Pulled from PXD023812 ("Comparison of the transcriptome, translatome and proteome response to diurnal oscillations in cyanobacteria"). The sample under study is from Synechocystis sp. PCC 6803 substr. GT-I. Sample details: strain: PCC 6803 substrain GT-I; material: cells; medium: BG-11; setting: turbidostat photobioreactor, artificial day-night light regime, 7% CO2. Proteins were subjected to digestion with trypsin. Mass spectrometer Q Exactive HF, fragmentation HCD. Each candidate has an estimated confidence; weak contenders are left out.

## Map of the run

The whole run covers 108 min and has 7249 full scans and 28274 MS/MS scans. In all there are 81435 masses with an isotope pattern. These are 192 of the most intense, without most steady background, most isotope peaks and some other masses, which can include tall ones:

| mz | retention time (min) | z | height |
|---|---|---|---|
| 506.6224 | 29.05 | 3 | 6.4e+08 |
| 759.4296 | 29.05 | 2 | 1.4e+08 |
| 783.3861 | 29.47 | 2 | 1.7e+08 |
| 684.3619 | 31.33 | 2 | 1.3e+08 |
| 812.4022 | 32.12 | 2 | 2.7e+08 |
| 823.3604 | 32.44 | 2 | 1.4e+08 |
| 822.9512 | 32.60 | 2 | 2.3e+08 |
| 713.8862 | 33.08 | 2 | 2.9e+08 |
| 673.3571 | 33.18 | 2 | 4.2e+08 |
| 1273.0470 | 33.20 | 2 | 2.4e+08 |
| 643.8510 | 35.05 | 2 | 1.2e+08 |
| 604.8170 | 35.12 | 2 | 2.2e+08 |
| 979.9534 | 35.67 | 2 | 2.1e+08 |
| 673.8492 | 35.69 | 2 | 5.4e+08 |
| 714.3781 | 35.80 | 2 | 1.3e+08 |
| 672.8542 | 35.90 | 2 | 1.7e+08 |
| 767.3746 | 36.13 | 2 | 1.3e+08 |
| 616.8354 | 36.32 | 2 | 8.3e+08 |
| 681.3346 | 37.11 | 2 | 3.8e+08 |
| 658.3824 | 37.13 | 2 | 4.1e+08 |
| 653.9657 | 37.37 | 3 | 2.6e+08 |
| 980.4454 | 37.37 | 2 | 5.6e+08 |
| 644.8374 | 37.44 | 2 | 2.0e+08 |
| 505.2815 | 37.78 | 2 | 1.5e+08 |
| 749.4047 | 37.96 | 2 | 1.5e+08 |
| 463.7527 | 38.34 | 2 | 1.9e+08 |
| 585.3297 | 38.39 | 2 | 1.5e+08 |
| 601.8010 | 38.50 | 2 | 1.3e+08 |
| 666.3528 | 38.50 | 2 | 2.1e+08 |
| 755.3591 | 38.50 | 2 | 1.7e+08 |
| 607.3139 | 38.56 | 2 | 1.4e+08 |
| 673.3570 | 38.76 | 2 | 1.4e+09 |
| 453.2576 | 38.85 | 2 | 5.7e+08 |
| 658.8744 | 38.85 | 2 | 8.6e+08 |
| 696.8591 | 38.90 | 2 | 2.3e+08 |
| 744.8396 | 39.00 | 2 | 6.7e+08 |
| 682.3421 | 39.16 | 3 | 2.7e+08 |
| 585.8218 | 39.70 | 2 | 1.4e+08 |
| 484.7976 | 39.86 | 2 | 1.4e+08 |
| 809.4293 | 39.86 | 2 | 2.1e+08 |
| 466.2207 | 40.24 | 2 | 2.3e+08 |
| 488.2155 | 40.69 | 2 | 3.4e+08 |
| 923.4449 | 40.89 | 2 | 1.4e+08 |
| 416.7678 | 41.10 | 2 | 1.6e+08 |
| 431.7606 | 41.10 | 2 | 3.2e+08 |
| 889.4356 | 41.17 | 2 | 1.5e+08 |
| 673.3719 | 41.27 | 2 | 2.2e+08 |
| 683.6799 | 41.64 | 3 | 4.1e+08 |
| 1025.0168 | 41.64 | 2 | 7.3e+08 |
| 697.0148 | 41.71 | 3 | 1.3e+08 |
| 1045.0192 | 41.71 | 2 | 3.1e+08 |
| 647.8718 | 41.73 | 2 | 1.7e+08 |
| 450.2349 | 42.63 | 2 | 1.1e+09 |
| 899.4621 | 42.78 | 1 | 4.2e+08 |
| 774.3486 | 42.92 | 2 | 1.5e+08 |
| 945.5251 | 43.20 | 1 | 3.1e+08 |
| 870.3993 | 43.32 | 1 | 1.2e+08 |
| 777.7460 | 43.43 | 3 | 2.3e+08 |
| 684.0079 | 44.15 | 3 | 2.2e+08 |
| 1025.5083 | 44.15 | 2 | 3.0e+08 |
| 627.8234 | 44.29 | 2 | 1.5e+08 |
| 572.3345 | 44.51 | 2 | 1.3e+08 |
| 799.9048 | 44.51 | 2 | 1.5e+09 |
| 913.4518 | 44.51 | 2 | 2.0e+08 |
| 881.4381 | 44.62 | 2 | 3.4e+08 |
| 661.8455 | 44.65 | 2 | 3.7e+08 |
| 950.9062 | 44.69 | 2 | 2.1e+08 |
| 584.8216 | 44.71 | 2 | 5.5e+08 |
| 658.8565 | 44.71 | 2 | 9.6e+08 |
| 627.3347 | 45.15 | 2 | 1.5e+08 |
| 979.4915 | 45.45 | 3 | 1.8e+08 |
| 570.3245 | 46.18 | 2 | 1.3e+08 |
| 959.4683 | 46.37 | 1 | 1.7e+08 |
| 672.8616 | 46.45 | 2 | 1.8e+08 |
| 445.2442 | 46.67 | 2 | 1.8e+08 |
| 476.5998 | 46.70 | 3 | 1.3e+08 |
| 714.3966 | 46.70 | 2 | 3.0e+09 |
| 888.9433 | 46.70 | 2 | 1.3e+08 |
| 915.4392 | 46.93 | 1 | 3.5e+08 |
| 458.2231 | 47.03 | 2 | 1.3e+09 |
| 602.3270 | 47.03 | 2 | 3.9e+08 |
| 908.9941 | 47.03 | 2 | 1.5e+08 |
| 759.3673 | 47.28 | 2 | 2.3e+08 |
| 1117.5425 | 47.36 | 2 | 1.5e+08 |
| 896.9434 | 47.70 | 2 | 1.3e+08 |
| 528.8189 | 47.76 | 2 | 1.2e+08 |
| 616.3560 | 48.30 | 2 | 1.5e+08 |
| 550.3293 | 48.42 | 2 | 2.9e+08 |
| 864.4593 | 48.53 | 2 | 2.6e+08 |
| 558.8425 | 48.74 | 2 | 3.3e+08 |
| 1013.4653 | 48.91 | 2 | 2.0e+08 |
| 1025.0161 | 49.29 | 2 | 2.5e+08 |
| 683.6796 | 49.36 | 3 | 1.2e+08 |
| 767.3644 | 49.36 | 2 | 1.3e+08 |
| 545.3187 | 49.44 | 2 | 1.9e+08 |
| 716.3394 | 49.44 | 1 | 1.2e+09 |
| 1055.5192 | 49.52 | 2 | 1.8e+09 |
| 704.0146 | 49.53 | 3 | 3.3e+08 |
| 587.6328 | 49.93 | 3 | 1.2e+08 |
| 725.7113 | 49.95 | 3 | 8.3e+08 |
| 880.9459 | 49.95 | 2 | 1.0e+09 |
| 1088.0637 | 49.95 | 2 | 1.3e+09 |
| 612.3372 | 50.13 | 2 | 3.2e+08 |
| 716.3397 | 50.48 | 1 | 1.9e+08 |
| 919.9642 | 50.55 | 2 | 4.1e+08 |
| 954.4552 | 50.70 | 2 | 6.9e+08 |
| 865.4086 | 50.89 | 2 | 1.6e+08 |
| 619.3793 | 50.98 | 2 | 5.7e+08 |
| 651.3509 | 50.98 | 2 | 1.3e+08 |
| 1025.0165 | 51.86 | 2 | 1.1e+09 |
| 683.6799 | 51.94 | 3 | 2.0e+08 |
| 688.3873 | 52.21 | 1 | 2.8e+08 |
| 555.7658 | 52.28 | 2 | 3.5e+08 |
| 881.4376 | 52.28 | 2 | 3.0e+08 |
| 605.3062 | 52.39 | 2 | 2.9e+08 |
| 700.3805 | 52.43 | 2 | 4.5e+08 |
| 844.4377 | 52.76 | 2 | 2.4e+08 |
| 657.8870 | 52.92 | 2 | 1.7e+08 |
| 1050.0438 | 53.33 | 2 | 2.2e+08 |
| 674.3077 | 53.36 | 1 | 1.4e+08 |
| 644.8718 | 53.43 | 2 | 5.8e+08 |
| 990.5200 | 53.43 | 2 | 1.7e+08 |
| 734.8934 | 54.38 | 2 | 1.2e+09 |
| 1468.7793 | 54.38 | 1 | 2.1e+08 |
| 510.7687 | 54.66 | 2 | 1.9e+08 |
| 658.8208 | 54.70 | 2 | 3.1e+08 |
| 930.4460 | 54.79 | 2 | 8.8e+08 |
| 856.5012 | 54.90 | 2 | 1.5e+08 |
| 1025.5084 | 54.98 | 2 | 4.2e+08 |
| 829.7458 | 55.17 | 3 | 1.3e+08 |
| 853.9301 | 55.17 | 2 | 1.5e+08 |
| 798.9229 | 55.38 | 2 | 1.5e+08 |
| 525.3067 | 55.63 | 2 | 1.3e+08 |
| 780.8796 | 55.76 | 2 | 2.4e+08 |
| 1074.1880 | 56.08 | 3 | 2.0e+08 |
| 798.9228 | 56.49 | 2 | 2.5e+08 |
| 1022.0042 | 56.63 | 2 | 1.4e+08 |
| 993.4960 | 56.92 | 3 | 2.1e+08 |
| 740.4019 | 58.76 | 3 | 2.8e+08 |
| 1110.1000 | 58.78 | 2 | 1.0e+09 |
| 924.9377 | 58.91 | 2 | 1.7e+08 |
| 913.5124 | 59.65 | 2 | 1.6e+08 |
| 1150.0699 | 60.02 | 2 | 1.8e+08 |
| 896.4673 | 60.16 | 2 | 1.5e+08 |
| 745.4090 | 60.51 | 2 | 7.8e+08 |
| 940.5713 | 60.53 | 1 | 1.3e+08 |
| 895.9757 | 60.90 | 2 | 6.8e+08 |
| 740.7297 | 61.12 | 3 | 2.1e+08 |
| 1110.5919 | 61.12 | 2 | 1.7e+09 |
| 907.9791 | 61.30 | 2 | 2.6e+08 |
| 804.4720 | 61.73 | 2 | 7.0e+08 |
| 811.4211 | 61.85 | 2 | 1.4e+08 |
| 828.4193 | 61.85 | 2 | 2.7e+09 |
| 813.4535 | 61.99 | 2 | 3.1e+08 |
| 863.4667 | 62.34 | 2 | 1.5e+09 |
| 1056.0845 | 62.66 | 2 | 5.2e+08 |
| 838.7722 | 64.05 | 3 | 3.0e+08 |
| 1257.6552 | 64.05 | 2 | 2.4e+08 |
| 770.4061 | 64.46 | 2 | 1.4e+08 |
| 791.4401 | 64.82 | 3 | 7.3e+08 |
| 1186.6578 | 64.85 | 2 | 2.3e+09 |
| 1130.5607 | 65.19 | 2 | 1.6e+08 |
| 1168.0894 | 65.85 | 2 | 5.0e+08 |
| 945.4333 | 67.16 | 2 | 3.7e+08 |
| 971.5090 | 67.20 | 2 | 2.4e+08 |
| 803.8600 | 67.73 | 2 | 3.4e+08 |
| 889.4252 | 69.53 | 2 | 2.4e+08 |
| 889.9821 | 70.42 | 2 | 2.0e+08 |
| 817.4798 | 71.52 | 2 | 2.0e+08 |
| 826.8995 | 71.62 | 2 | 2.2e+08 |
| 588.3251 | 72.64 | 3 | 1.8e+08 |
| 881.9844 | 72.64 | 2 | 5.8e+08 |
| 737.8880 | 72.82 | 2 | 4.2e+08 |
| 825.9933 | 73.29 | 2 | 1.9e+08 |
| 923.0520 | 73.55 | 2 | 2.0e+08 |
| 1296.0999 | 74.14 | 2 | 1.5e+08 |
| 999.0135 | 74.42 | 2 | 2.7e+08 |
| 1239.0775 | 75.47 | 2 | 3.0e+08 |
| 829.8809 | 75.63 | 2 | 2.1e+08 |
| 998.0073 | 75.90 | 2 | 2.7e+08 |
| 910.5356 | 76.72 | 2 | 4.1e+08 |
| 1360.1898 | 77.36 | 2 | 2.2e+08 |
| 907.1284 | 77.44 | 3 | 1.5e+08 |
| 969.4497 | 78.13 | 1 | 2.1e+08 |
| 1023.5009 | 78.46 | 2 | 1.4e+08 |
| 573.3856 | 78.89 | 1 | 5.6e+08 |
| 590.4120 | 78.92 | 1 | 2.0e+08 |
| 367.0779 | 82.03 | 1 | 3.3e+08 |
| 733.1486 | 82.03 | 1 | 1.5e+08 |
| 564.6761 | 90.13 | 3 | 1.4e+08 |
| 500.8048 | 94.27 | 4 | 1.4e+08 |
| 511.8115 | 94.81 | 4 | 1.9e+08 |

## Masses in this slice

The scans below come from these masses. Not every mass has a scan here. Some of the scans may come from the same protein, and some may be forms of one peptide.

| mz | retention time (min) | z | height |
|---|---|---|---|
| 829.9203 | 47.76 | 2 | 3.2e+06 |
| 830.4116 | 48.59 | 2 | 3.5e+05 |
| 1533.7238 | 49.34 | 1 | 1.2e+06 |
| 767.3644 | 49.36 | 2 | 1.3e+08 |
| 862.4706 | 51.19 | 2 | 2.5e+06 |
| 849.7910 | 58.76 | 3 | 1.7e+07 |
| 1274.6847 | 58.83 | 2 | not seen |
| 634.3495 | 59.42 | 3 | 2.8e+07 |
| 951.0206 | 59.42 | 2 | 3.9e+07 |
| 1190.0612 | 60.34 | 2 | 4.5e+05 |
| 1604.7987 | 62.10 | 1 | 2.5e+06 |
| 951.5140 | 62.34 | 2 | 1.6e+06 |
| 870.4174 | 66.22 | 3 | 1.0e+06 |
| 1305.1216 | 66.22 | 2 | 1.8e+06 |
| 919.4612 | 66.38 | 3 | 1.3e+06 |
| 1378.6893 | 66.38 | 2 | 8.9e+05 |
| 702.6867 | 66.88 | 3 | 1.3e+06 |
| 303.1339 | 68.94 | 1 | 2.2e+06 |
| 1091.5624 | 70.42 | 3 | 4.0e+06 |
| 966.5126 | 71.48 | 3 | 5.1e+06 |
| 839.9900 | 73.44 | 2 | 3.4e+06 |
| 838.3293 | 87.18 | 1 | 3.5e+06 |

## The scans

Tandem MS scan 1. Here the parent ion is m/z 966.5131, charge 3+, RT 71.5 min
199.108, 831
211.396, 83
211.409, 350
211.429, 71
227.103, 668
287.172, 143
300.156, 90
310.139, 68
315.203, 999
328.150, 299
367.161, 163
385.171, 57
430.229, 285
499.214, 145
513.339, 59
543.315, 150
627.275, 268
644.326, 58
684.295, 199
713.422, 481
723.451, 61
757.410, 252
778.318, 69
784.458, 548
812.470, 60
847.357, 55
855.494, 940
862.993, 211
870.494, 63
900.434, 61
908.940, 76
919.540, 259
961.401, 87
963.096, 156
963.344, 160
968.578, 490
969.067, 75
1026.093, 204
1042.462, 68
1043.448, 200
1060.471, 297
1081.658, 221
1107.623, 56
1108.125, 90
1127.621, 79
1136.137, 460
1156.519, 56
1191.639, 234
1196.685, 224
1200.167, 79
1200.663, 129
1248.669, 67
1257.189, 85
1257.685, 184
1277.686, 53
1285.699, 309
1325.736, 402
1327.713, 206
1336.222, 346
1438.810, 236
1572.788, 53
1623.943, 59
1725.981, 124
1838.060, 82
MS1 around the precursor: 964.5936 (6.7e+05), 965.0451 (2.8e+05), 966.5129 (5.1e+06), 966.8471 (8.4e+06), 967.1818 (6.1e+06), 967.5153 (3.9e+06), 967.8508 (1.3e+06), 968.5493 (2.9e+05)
Top candidate: (+26)-EATGNQGYNVITGKIEDLIAAGIIDPAK
P(correct): 90%
From: Chaperonin GroEL 2 (groEL2, P22034)
Peak assignments: y3 315.203, y4 430.229, y5 543.315, y7 713.422, y8 784.458, y9 855.494, y10 968.578, y11 1081.658, y12 1196.685, y13 1325.736, y14 1438.810, y16 1623.943, y16²⁺ 812.470, y17²⁺ 862.993, y18 1838.060, y18²⁺ 919.540, y19²⁺ 969.067, y20²⁺ 1026.093, y21²⁺ 1107.623, y22²⁺ 1136.137, y23²⁺ 1200.167, y24²⁺ 1257.189, y25²⁺ 1285.699, y26²⁺ 1336.222, b2 227.103, b3 328.150, b4 385.171, b5 499.214, b6 627.275, b7 684.295, b8 847.357, b9 961.401, b10 1060.471, b15 1572.788, b17²⁺ 908.940, y22-NH3²⁺ 1127.621, y23-NH3²⁺ 1191.639, y24-NH3²⁺ 1248.669, y26-NH3²⁺ 1327.713, b3-H2O 310.139, b4-H2O 367.161, b10-H2O 1042.462, b10-NH3 1043.448, b11-NH3 1156.519, b17-NH3²⁺ 900.434, a2 199.108, a3 300.156, internal TGK 287.172, y21²⁺ isotope 1108.125, y23²⁺ isotope 1200.663, y24²⁺ isotope 1257.685

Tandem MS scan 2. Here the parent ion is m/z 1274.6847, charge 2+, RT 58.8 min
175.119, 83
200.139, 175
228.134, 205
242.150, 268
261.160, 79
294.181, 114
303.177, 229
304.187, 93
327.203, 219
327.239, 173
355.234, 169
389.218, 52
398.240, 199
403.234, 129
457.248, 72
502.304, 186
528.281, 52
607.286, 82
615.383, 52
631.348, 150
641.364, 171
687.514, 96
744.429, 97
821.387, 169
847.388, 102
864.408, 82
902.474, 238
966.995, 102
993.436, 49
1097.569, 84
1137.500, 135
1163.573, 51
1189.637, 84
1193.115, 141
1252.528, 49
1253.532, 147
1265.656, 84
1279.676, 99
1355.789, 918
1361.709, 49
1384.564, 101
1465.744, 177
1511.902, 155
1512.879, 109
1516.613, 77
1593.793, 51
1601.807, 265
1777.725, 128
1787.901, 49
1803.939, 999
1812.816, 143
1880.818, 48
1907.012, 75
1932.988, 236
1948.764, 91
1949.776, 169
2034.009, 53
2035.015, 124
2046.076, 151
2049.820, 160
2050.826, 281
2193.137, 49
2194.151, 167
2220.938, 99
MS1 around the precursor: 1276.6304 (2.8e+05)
Top candidate: VAAIFLEPLQGEGGVRPGDLAYFK at M+1
P(correct): 99%
From: Acetylornithine aminotransferase (argD, P73133)
Peak assignments: y2 294.181, y3 457.248, y4 528.281, y5 641.364, y12 1279.676, y14 1465.744, y15 1593.793, y17 1803.939, y17²⁺ 902.474, y18 1932.988, y18²⁺ 966.995, y19 2046.076, y20 2193.137, b3 242.150, b4 355.234, b5 502.304, b6 615.383, b7 744.429, b19 1907.012, a4 327.239, precursor-NH3²⁺ 1265.656, internal AAIF 403.234, y20 isotope 2194.151

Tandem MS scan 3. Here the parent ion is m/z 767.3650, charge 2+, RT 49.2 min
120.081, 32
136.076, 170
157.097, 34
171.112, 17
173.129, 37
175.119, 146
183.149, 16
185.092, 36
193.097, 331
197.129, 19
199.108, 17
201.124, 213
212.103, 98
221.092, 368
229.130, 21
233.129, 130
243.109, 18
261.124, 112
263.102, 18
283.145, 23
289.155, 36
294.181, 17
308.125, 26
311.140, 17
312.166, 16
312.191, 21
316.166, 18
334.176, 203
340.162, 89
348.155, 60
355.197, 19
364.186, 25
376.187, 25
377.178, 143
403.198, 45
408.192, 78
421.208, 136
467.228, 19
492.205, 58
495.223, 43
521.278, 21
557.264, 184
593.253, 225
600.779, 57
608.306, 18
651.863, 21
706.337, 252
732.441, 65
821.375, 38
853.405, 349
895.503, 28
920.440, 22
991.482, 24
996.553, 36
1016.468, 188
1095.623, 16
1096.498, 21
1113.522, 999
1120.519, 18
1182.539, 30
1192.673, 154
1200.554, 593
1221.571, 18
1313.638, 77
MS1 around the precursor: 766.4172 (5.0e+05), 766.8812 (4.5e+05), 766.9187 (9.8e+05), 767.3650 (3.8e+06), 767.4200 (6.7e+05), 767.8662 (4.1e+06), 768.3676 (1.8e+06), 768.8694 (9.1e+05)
Top candidate: GYISPYFITDSDR
P(correct): 99%
From: Chaperonin GroEL 2 (groEL2, P22034)
Peak assignments: y1 175.119, y3 377.178, y4 492.205, y5 593.253, y6 706.337, y7 853.405, y8 1016.468, y9 1113.522, y9²⁺ 557.264, y10 1200.554, y10²⁺ 600.779, y11 1313.638, b2 221.092, b3 334.176, b4 421.208, y9-NH3 1096.498, y10-H2O 1182.539, b3-H2O 316.166, b4-H2O 403.198, a2 193.097, internal SP-CO 157.097, internal IS-CO 173.129, internal SP 185.092, internal IS 201.124, internal PY-CO 233.129, internal PY 261.124, internal YF-CO 283.145, internal YF 311.140, internal SPY 348.155, internal YIS 364.186, internal PYF 408.192, internal SPYF 495.223, internal PYFI 521.278, Imm-F 120.081, Imm-Y 136.076

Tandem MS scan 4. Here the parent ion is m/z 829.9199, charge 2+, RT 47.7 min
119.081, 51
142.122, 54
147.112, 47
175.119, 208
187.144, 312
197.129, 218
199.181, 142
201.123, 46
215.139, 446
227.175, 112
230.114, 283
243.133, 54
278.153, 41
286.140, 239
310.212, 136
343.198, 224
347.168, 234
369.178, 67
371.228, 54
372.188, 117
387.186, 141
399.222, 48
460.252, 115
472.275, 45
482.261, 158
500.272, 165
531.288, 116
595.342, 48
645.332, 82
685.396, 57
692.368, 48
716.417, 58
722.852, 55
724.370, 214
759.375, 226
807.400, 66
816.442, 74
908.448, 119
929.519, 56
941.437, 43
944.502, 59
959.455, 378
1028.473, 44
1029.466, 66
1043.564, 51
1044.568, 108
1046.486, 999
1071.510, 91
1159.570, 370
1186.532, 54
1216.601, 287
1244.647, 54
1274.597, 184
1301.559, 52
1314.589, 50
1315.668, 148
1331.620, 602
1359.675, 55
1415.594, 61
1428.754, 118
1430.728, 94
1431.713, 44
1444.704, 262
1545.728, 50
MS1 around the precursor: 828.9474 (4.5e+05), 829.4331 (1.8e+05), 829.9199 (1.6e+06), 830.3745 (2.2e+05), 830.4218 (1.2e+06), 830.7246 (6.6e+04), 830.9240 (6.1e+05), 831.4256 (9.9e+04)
Top candidate: ITLGDLSEANNALGDR
P(correct): 99%
From: Slr1342 protein (slr1342, P74079)
Peak assignments: y1 175.119, y3 347.168, y4 460.252, y5 531.288, y6 645.332, y7 759.375, y9 959.455, y10 1046.486, y11 1159.570, y12 1274.597, y13 1331.620, y14 1444.704, y14²⁺ 722.852, b2 215.139, b5 500.272, y9-H2O 941.437, y10-H2O 1028.473, y10-NH3 1029.466, y13-NH3 1314.589, b2-H2O 197.129, b3-H2O 310.212, b5-H2O 482.261, b6-H2O 595.342, a2 187.144, a5 472.275, internal LS 201.123, internal LGD 286.140, internal TLGD 387.186, internal LGDL 399.222
Probable co-eluting peptide: TQLVGDDLMVTNPVR (2+), giving b2 230.114, b3 343.198, y6 685.396, y7 816.442, y8 929.519, y11 1216.601, y12 1315.668, y13 1428.754

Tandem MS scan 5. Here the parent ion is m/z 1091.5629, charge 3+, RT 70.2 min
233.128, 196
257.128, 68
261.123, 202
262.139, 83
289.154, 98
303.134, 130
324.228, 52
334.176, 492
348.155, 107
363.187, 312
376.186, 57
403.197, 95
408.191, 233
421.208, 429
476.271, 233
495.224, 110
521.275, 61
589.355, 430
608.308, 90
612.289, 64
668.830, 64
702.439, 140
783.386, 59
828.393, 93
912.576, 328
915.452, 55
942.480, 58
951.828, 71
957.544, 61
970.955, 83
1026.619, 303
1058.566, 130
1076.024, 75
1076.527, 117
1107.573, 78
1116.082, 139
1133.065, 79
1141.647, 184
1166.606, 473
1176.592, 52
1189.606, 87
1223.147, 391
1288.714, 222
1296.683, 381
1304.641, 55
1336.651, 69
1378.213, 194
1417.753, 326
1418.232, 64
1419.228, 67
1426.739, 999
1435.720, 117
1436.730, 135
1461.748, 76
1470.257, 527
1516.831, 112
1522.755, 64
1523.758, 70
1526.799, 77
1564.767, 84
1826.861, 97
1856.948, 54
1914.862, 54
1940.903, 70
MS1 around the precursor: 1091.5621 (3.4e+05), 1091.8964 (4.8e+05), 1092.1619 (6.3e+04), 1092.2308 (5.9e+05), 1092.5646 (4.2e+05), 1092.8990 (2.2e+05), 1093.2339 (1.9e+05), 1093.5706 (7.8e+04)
Against scan 3, this peptide measures about 1738.95 Da heavier. The peaks in common include scan 3's b3 and b4. Moved by the same mass, divided by the ion's charge: scan 3's y9²⁺ to 1426.739 (y24²⁺ here), y10²⁺ to 1470.257 (y25²⁺ here).
Top candidate: GYISPYFITDSDRQLVEFDNPLILITDK
P(correct): 99%
From: Chaperonin GroEL 2 (groEL2, P22034)
Peak assignments: y2 262.139, y3 363.187, y4 476.271, y5 589.355, y6 702.439, y8 912.576, y9 1026.619, y10 1141.647, y11 1288.714, y12 1417.753, y13 1516.831, y16²⁺ 957.544, y18²⁺ 1058.566, y19²⁺ 1116.082, y20²⁺ 1166.606, y21²⁺ 1223.147, y22²⁺ 1296.683, y23²⁺ 1378.213, y24²⁺ 1426.739, y25²⁺ 1470.257, y26²⁺ 1526.799, b3 334.176, b4 421.208, b7 828.393, y19-NH3²⁺ 1107.573, y24-NH3²⁺ 1418.232, y25-NH3²⁺ 1461.748, b4-H2O 403.197, internal PY-CO 233.128, internal PY 261.123, internal PLI 324.228, internal SPY 348.155, internal VEF 376.186, internal PYF 408.191, internal SPYF 495.224, internal PYFI 521.275

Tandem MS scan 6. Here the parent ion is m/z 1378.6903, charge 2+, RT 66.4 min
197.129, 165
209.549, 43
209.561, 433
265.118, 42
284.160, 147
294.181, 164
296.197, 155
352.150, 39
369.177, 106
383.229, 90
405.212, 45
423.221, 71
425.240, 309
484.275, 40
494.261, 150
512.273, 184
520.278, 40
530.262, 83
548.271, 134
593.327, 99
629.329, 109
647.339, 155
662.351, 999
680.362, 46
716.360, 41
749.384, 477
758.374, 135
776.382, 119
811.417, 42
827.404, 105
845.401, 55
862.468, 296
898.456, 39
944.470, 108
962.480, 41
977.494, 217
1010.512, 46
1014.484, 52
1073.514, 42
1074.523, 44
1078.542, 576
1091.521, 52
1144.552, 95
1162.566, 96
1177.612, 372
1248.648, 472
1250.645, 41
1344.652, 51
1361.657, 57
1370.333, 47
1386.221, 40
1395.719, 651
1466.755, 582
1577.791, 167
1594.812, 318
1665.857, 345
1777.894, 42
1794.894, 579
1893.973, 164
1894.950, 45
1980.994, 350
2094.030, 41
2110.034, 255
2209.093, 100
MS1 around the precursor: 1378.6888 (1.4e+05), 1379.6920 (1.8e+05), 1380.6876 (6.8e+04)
Top candidate: TYSPVVESVEAQAFAVTDLSPAAEFK
P(correct): 99%
From: Acetylornithine aminotransferase (argD, P73133)
Peak assignments: y2 294.181, y3 423.221, y4 494.261, y6 662.351, y7 749.384, y8 862.468, y9 977.494, y10 1078.542, y11 1177.612, y12 1248.648, y13 1395.719, y14 1466.755, y15 1594.812, y16 1665.857, y17 1794.894, y18 1893.973, y19 1980.994, y20 2110.034, y21 2209.093, b2 265.118, b3 352.150, b5 548.271, b6 647.339, b7 776.382, b9 962.480, b10 1091.521, b11 1162.566, b13 1361.657, y3-H2O 405.212, y15-NH3 1577.791, b5-H2O 530.262, b6-H2O 629.329, b7-H2O 758.374, b8-H2O 845.401, b9-H2O 944.470, b10-H2O 1073.514, b11-H2O 1144.552, a5 520.278, internal PV 197.129, internal SPV 284.160, internal PVV 296.197, internal PAAE 369.177, internal SPVV 383.229, internal PVVE 425.240, internal PVVES 512.273, b10-H2O isotope 1074.523

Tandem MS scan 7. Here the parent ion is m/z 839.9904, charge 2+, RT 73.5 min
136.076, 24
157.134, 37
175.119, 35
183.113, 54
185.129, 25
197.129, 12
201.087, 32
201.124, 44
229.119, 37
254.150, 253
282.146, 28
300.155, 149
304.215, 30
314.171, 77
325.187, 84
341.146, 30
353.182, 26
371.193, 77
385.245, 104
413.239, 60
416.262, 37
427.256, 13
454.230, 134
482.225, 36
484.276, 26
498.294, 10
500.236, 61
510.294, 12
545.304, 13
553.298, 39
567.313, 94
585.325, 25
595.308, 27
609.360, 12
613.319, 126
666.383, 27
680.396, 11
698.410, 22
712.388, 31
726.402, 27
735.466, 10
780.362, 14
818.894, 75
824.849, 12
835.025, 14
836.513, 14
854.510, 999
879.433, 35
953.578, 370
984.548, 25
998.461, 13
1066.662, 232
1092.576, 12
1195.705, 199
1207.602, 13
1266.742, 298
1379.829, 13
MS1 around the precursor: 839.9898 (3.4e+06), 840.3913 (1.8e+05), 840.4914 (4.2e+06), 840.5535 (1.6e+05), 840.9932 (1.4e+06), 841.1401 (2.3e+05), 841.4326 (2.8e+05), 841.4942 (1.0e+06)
Top candidate: (fo)-ISAIAELVPVLEAVAR
P(correct): 55%
Other contenders: IS(fo)AIAELVPVLEAVAR (prob. 20%)
From: Chaperonin GroEL 2 (groEL2, P22034), if the peptide is right
Peak assignments, taking the likeliest candidate: y1 175.119, y4 416.262, y5 545.304, y8 854.510, y9 953.578, y10 1066.662, y11 1195.705, y12 1266.742, y13 1379.829, b2 229.119, b3 300.155, b4 413.239, b5 484.276, b6 613.319, b7 726.402, b3-H2O 282.146, b6-H2O 595.308, a2 201.124, a4 385.245, a6 585.325, a7 698.410, internal AI-CO 157.134, internal AI 185.129, internal VP 197.129, internal AE 201.087, internal IAE 314.171, internal EAVA 371.193, internal IAEL 427.256, internal PVLEA 510.294, internal PVLEAV 609.360

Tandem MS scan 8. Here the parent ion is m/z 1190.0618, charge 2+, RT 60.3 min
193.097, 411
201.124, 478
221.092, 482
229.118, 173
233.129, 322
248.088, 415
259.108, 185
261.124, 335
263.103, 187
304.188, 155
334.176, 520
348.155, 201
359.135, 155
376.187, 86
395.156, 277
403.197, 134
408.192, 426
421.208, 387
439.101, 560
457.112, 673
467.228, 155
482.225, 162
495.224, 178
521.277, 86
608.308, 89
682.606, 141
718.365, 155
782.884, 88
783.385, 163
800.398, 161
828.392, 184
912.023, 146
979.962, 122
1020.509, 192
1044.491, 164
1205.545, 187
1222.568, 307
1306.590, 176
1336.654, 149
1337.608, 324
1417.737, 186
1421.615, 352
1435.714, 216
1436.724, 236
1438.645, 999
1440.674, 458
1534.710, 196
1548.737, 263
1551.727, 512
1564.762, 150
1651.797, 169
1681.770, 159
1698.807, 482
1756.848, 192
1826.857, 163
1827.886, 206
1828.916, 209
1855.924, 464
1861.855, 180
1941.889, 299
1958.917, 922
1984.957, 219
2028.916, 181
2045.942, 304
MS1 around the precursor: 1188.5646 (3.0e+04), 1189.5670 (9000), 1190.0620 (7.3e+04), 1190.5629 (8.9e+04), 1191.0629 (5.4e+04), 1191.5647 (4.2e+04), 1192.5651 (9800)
Compared with scan 3, this peptide measures about 845.39 Da heavier. The peaks in common include scan 3's b2, b3 and b4. Moved by the same mass: that scan's y1 to 1020.509 (y8 here), y3 to 1222.568 (y10 here), y4 to 1337.608 (y11 here), y5 to 1438.645 (y12 here), y6 to 1551.727 (y13 here).
Top candidate: GYISPYFITDSDRQLVEFDN
P(correct): 99%
From: Chaperonin GroEL 2 (groEL2, P22034)
Peak assignments: y2 248.088, y3 395.156, y8 1020.509, y10 1222.568, y11 1337.608, y12 1438.645, y13 1551.727, y14 1698.807, y15 1861.855, y16 1958.917, y16²⁺ 979.962, y17 2045.942, b2 221.092, b3 334.176, b4 421.208, b7 828.392, b15 1756.848, b16 1855.924, b17 1984.957, y10-NH3 1205.545, y12-NH3 1421.615, y13-NH3 1534.710, y14-NH3 1681.770, y16-NH3 1941.889, y17-NH3 2028.916, b4-H2O 403.197, a2 193.097, a7 800.398, internal IS 201.124, internal VE 229.118, internal PY-CO 233.129, internal PY 261.124, internal FD 263.103, internal SPY 348.155, internal VEF 376.187, internal PYF 408.192, internal SPYF 495.224, internal PYFI 521.277

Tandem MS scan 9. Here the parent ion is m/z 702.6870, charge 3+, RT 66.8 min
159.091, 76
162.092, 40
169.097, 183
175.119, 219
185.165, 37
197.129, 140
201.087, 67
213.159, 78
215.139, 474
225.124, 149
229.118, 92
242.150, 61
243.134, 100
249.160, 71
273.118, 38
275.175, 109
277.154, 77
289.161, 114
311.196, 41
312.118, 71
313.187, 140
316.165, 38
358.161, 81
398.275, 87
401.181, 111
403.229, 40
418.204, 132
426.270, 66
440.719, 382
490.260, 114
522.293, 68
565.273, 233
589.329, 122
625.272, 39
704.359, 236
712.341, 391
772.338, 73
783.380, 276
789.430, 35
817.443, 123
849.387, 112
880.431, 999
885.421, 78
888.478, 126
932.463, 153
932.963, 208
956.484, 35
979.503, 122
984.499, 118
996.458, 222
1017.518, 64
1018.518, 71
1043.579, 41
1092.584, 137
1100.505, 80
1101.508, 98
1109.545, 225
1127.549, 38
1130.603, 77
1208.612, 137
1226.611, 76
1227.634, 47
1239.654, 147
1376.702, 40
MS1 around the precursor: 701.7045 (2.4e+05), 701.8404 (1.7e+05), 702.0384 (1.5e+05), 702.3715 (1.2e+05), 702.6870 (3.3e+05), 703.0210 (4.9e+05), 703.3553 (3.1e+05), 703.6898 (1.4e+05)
Top candidate: ELGPFDAHFLVPAFFEGGR
P(correct): 99%
From: Slr1342 protein (slr1342, P74079)
Peak assignments: y1 175.119, y3 289.161, y4 418.204, y5 565.273, y6 712.341, y7 783.380, y8 880.431, y8²⁺ 440.719, y9 979.503, y10 1092.584, y11 1239.654, y12 1376.702, y17²⁺ 932.463, b2 243.134, b10 1127.549, b11 1226.611, y4-NH3 401.181, b2-H2O 225.124, b8-H2O 849.387, b9-H2O 996.458, b10-H2O 1109.545, b11-H2O 1208.612, a2 215.139, internal PA 169.097, internal VP 197.129, internal PAF 316.165, y17²⁺ isotope 932.963
Probable co-eluting peptide: VLLQEFDQLEALDVSLDR (3+), giving b2 213.159, y3 403.229, y4 490.260, y5 589.329, y6 704.359, y7 817.443, y8 888.478, y9 1017.518, y10 1130.603

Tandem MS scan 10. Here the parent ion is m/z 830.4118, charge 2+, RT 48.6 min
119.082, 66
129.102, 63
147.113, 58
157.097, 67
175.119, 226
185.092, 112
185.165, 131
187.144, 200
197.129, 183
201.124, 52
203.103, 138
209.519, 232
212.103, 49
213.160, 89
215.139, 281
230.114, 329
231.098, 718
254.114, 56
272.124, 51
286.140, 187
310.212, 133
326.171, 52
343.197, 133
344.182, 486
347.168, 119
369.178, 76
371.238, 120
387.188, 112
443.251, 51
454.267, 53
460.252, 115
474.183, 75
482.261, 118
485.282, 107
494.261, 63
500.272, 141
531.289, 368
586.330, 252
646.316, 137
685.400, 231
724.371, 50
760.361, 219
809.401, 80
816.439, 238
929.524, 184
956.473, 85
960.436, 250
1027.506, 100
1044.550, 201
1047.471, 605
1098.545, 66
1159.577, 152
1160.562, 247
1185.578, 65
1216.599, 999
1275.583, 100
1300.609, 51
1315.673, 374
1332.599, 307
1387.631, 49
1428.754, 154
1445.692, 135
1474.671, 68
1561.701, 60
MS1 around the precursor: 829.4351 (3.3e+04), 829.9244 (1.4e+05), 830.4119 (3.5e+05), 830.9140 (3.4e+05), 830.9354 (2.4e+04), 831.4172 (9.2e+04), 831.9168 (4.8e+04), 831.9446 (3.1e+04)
Compared with scan 4, this peptide measures about 0.98 Da heavier. Shared peaks include scan 4's b2, b5, y1, y3, y4 and y5. Shifted by that mass: scan 4's y6 to 646.316, y7 to 760.361, y9 to 960.436, y10 to 1047.471, y11 to 1160.562.
Top candidate: ITLGDLSEANN(deam)ALGDR
P(correct): 99%
From: Slr1342 protein (slr1342, P74079)
Peak assignments: y1 175.119, y3 347.168, y4 460.252, y5 531.289, y6 646.316, y7 760.361, y9 960.436, y10 1047.471, y11 1160.562, y12 1275.583, y13 1332.599, y14 1445.692, b2 215.139, b5 500.272, b2-H2O 197.129, b3-H2O 310.212, b5-H2O 482.261, a2 187.144, internal LGD 286.140, internal TLGD 387.188

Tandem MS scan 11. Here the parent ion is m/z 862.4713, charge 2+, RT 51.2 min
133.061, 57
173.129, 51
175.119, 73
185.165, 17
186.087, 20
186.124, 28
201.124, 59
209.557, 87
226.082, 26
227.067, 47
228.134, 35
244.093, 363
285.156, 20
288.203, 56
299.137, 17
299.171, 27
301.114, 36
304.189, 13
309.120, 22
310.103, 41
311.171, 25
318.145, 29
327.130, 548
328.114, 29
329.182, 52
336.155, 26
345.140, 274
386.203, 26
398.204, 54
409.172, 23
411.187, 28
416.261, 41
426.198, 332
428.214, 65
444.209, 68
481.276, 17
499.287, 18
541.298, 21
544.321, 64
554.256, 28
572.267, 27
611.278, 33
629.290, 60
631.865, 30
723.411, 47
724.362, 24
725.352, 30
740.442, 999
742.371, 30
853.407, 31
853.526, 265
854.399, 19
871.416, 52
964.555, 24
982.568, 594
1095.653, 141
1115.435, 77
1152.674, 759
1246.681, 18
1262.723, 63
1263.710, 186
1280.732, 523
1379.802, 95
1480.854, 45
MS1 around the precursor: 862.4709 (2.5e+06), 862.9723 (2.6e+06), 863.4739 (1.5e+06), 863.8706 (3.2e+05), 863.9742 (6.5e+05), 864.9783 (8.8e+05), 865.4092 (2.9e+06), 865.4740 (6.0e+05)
Top candidate: DQTVQGIEIPVQQLR
P(correct): 99%
From: Slr1342 protein (slr1342, P74079)
Peak assignments: y1 175.119, y2 288.203, y3 416.261, y4 544.321, y6 740.442, y7 853.526, y8 982.568, y9 1095.653, y10 1152.674, y11 1280.732, y12 1379.802, y13 1480.854, b2 244.093, b3 345.140, b4 444.209, b5 572.267, b6 629.290, b7 742.371, b8 871.416, y6-NH3 723.411, y8-H2O 964.555, y11-H2O 1262.723, y11-NH3 1263.710, y11-H2O²⁺ 631.865, b2-H2O 226.082, b2-NH3 227.067, b3-H2O 327.130, b3-NH3 328.114, b4-H2O 426.198, b5-H2O 554.256, b6-H2O 611.278, b7-H2O 724.362, b7-NH3 725.352, b8-H2O 853.407, internal TV-CO 173.129, internal QG 186.087, internal TV 201.124, internal VQ 228.134, internal VQG 285.156, internal QGI 299.171, internal QTV-H2O 311.171, internal QTV 329.182, internal TVQG 386.203, internal QGIE 428.214

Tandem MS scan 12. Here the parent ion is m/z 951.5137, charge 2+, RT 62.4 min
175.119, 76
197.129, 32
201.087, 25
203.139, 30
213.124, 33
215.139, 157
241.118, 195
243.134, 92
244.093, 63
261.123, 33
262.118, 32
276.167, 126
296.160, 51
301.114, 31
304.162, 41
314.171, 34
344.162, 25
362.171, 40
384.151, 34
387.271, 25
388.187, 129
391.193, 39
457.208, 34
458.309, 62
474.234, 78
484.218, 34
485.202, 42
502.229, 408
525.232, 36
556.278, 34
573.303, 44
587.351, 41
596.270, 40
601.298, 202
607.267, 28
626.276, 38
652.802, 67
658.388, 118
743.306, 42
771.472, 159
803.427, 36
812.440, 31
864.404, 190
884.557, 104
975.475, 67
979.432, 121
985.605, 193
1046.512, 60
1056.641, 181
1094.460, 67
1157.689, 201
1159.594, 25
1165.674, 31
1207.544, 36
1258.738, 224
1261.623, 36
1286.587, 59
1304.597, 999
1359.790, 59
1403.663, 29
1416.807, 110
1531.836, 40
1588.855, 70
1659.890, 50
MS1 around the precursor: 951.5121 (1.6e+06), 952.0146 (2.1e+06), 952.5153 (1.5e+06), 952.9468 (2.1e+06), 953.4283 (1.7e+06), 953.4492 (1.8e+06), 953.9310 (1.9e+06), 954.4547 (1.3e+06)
Top candidate: EIAGDGTTTATIIAQ(deam)ALVR
P(correct): 99%
From: Chaperonin GroEL 2 (groEL2, P22034)
Peak assignments: y1 175.119, y3 387.271, y4 458.309, y5 587.351, y6 658.388, y7 771.472, y8 884.557, y9 985.605, y10 1056.641, y11 1157.689, y12 1258.738, y13 1359.790, y14 1416.807, y15 1531.836, y16 1588.855, y17 1659.890, b2 243.134, b3 314.171, b3-H2O 296.160, b6-H2O 525.232, b7-H2O 626.276, a2 215.139, internal AGD 244.093, internal AGDG 301.114

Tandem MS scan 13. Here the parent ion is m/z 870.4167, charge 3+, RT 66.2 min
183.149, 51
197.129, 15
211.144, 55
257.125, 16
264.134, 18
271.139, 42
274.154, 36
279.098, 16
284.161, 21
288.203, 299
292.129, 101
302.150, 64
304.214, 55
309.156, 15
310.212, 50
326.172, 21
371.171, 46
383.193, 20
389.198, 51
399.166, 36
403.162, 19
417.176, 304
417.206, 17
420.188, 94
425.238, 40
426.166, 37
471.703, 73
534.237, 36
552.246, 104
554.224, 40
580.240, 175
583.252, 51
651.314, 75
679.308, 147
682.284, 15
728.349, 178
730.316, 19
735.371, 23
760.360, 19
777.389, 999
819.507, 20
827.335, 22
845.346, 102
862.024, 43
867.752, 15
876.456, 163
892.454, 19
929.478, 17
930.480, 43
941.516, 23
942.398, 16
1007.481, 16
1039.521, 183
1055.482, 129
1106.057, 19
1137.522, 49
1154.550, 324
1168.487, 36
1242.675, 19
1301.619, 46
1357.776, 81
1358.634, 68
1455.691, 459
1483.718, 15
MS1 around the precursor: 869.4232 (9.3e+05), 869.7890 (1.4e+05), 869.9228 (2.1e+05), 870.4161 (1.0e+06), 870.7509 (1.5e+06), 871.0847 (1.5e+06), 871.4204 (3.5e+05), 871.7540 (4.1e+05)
Top candidate: YQQYFDPLVPGFDYVPYNDIR
P(correct): 99%
From: Acetylornithine aminotransferase (argD, P73133)
Peak assignments: y2 288.203, y6 777.389, y6²⁺ 389.198, y7 876.456, y8 1039.521, y10 1301.619, y10²⁺ 651.314, y11 1358.634, y12²⁺ 728.349, b2 292.129, b3 420.188, b4 583.252, b5 730.316, b6 845.346, b7 942.398, b8 1055.482, b9 1154.550, b12 1455.691, y6-NH3 760.360, b3-NH3 403.162, b6-H2O 827.335, b9-NH3 1137.522, a2 264.134, internal PL-CO 183.149, internal VP 197.129, internal PL 211.144, internal QQ 257.125, internal DY 279.098, internal PGF 302.150, internal PLV 310.212, internal DPL 326.172, internal PGFD 417.176, internal DPLV 425.238, internal YFD 426.166, internal QYFD 554.224, internal PGFDY 580.240, internal PGFDYV 679.308

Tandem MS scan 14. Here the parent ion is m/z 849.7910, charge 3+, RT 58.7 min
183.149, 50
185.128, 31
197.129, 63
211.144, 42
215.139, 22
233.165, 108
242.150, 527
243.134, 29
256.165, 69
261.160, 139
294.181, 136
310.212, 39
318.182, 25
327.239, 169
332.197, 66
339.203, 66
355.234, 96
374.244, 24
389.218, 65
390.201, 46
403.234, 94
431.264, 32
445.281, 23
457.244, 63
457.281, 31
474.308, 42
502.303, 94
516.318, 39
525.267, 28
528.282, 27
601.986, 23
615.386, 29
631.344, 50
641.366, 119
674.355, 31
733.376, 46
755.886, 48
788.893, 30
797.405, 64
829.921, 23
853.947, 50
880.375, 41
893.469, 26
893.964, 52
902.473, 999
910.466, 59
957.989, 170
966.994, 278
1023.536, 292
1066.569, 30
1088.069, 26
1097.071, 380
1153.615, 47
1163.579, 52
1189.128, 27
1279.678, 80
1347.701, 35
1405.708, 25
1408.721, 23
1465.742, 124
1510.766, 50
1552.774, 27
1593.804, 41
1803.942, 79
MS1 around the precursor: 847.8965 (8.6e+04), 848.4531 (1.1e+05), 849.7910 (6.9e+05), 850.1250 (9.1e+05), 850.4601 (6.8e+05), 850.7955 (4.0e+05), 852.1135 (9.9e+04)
Top candidate: VAAIFLEPLQGEGGVRPGDLAYFK
P(correct): 99%
From: Acetylornithine aminotransferase (argD, P73133)
Peak assignments: y2 294.181, y3 457.244, y4 528.282, y5 641.366, y8 910.466, y9 1066.569, y12 1279.678, y13 1408.721, y14 1465.742, y14²⁺ 733.376, y15 1593.804, y15²⁺ 797.405, y16²⁺ 853.947, y17 1803.942, y17²⁺ 902.473, y18²⁺ 966.994, y19²⁺ 1023.536, y20²⁺ 1097.071, y21²⁺ 1153.615, y22²⁺ 1189.128, b3 242.150, b4 355.234, b5 502.303, b6 615.386, y12-H2O²⁺ 631.344, y15-NH3²⁺ 788.893, y17-H2O²⁺ 893.469, y17-NH3²⁺ 893.964, y18-H2O²⁺ 957.989, y20-H2O²⁺ 1088.069, a4 327.239, a5 474.308, internal PL-CO 183.149, internal AI 185.128, internal PL 211.144, internal LE-CO 215.139, internal IF-CO 233.165, internal LE 243.134, internal AAI 256.165, internal IF 261.160, internal AIF 332.197, internal PLQ 339.203, internal IFL 374.244, internal FLE 390.201, internal AAIF 403.234, internal AIFL 445.281, internal PLQGE 525.267

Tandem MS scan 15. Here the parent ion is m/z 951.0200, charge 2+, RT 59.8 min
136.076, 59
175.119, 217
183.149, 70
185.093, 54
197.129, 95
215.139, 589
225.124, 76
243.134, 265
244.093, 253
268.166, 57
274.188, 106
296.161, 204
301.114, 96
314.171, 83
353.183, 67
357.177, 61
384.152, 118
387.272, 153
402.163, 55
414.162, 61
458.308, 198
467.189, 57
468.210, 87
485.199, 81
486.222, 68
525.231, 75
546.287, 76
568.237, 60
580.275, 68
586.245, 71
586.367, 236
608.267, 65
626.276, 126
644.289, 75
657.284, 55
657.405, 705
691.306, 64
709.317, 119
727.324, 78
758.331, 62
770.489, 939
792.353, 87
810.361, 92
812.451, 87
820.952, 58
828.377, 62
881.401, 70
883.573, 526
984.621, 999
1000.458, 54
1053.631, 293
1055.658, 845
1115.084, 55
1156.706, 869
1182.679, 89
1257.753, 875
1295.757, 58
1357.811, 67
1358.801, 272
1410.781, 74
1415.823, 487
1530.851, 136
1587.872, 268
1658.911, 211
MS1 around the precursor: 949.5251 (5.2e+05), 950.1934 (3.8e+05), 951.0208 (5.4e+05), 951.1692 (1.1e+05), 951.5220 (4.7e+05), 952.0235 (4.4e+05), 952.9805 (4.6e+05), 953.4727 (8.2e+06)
Against scan 12, this peptide measures about 0.99 Da lighter. The peaks in common include that scan's b2, b3, y1, y3 and y4. Shifted by that mass: that scan's y5 to 586.367, y6 to 657.405, y7 to 770.489, y8 to 883.573, y9 to 984.621.
Top candidate: EIAGDGTTTATIIAQALVR
P(correct): 99%
From: Chaperonin GroEL 2 (groEL2, P22034)
Peak assignments: y1 175.119, y2 274.188, y3 387.272, y4 458.308, y5 586.367, y6 657.405, y7 770.489, y8 883.573, y9 984.621, y10 1055.658, y11 1156.706, y12 1257.753, y13 1358.801, y14 1415.823, y15 1530.851, y16 1587.872, y17 1658.911, b2 243.134, b3 314.171, b5 486.222, b7 644.289, y17-H2O²⁺ 820.952, b2-H2O 225.124, b3-H2O 296.161, b4-H2O 353.183, b5-H2O 468.210, b6-H2O 525.231, b7-H2O 626.276, b8-H2O 727.324, b9-H2O 828.377, b11-H2O 1000.458, a2 215.139, internal AGD 244.093, internal AGDG 301.114, internal IAGD 357.177

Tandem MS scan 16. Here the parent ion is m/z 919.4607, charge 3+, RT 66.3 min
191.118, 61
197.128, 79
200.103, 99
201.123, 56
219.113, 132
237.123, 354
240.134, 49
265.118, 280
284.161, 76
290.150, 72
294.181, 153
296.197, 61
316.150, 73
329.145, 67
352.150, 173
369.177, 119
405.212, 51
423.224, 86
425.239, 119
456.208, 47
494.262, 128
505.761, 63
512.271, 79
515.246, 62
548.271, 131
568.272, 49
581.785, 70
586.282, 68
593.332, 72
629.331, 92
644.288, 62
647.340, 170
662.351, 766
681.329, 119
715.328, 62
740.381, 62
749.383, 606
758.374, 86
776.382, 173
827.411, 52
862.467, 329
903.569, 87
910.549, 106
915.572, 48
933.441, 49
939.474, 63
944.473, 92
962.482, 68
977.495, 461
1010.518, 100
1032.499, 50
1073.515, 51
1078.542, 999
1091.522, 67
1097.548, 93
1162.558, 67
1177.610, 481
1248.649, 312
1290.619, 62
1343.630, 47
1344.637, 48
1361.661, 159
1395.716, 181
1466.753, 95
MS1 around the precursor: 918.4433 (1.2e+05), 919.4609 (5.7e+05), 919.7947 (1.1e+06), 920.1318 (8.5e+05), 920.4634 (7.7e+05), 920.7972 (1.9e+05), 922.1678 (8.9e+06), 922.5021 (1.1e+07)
The same neutral mass as scan 6, at another charge and at about the same time. Shared peaks include scan 6's y7, y8, y9, y10, y11, y12, y13 and y14.
Top candidate: TYSPVVESVEAQAFAVTDLSPAAEFK
P(correct): 99%
From: Acetylornithine aminotransferase (argD, P73133)
Peak assignments: y2 294.181, y3 423.224, y4 494.262, y6 662.351, y7 749.383, y8 862.467, y9 977.495, y10 1078.542, y11 1177.610, y12 1248.649, y13 1395.716, y14 1466.753, b2 265.118, b3 352.150, b5 548.271, b6 647.340, b7 776.382, b9 962.482, b10 1091.522, b11 1162.558, b12 1290.619, b13 1361.661, y3-H2O 405.212, b6-H2O 629.331, b7-H2O 758.374, b9-H2O 944.473, b10-H2O 1073.515, b13-NH3 1344.637, a2 237.123, internal AF-CO 191.118, internal PV 197.128, internal AQ 200.103, internal VT 201.123, internal AF 219.113, internal PAA 240.134, internal SPV 284.161, internal AFA 290.150, internal PVV 296.197, internal VES 316.150, internal EAQ 329.145, internal PAAE 369.177, internal PVVE 425.239, internal PVVES 512.271

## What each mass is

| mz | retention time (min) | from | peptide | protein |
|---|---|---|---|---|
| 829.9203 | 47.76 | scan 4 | ITLGDLSEANNALGDR | Slr1342 protein (P74079) |
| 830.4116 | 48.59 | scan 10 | ITLGDLSEANN(deam)ALGDR | Slr1342 protein (P74079) |
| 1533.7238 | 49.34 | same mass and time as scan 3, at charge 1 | GYISPYFITDSDR | groEL2 |
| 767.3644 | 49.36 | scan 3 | GYISPYFITDSDR | groEL2 |
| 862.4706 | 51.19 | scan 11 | DQTVQGIEIPVQQLR | Slr1342 protein (P74079) |
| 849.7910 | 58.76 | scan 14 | VAAIFLEPLQGEGGVRPGDLAYFK | argD |
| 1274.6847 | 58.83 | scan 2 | VAAIFLEPLQGEGGVRPGDLAYFK at M+1 | argD |
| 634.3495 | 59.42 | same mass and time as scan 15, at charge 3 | EIAGDGTTTATIIAQALVR | groEL2 |
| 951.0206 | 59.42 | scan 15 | EIAGDGTTTATIIAQALVR | groEL2 |
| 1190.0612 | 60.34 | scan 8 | GYISPYFITDSDRQLVEFDN | groEL2 |
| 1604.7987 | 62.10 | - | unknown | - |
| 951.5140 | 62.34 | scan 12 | EIAGDGTTTATIIAQ(deam)ALVR | groEL2 |
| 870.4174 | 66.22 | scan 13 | YQQYFDPLVPGFDYVPYNDIR | argD |
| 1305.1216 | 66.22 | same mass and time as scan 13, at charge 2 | YQQYFDPLVPGFDYVPYNDIR | argD |
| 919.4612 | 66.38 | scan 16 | TYSPVVESVEAQAFAVTDLSPAAEFK | argD |
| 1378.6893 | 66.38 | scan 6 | TYSPVVESVEAQAFAVTDLSPAAEFK | argD |
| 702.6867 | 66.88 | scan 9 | ELGPFDAHFLVPAFFEGGR | Slr1342 protein (P74079) |
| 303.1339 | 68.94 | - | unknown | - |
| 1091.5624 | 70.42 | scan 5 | GYISPYFITDSDRQLVEFDNPLILITDK | groEL2 |
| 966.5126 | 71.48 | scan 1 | (+26)-EATGNQGYNVITGKIEDLIAAGIIDPAK | groEL2 |
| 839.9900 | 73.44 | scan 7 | (fo)-ISAIAELVPVLEAVAR (uncertain) | groEL2, if the peptide is right |
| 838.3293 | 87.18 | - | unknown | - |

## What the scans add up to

- Scans 1, 3, 5, 8, 12 and 15: 5 peptides of Chaperonin GroEL 2 (groEL2, P22034). These scans cover residues 82-100, 196-223 and 473-500 of its 552 residues. Scan 7 may belong here too.
- Scans 2, 6, 13, 14 and 16: 3 peptides of Acetylornithine aminotransferase (argD, P73133). These scans cover residues 2-27, 176-196 and 212-235 of its 429 residues.
- Scans 4, 9, 10 and 11: 3 peptides of Slr1342 protein (slr1342, P74079). These scans cover residues 106-124, 180-195 and 288-302 of its 445 residues.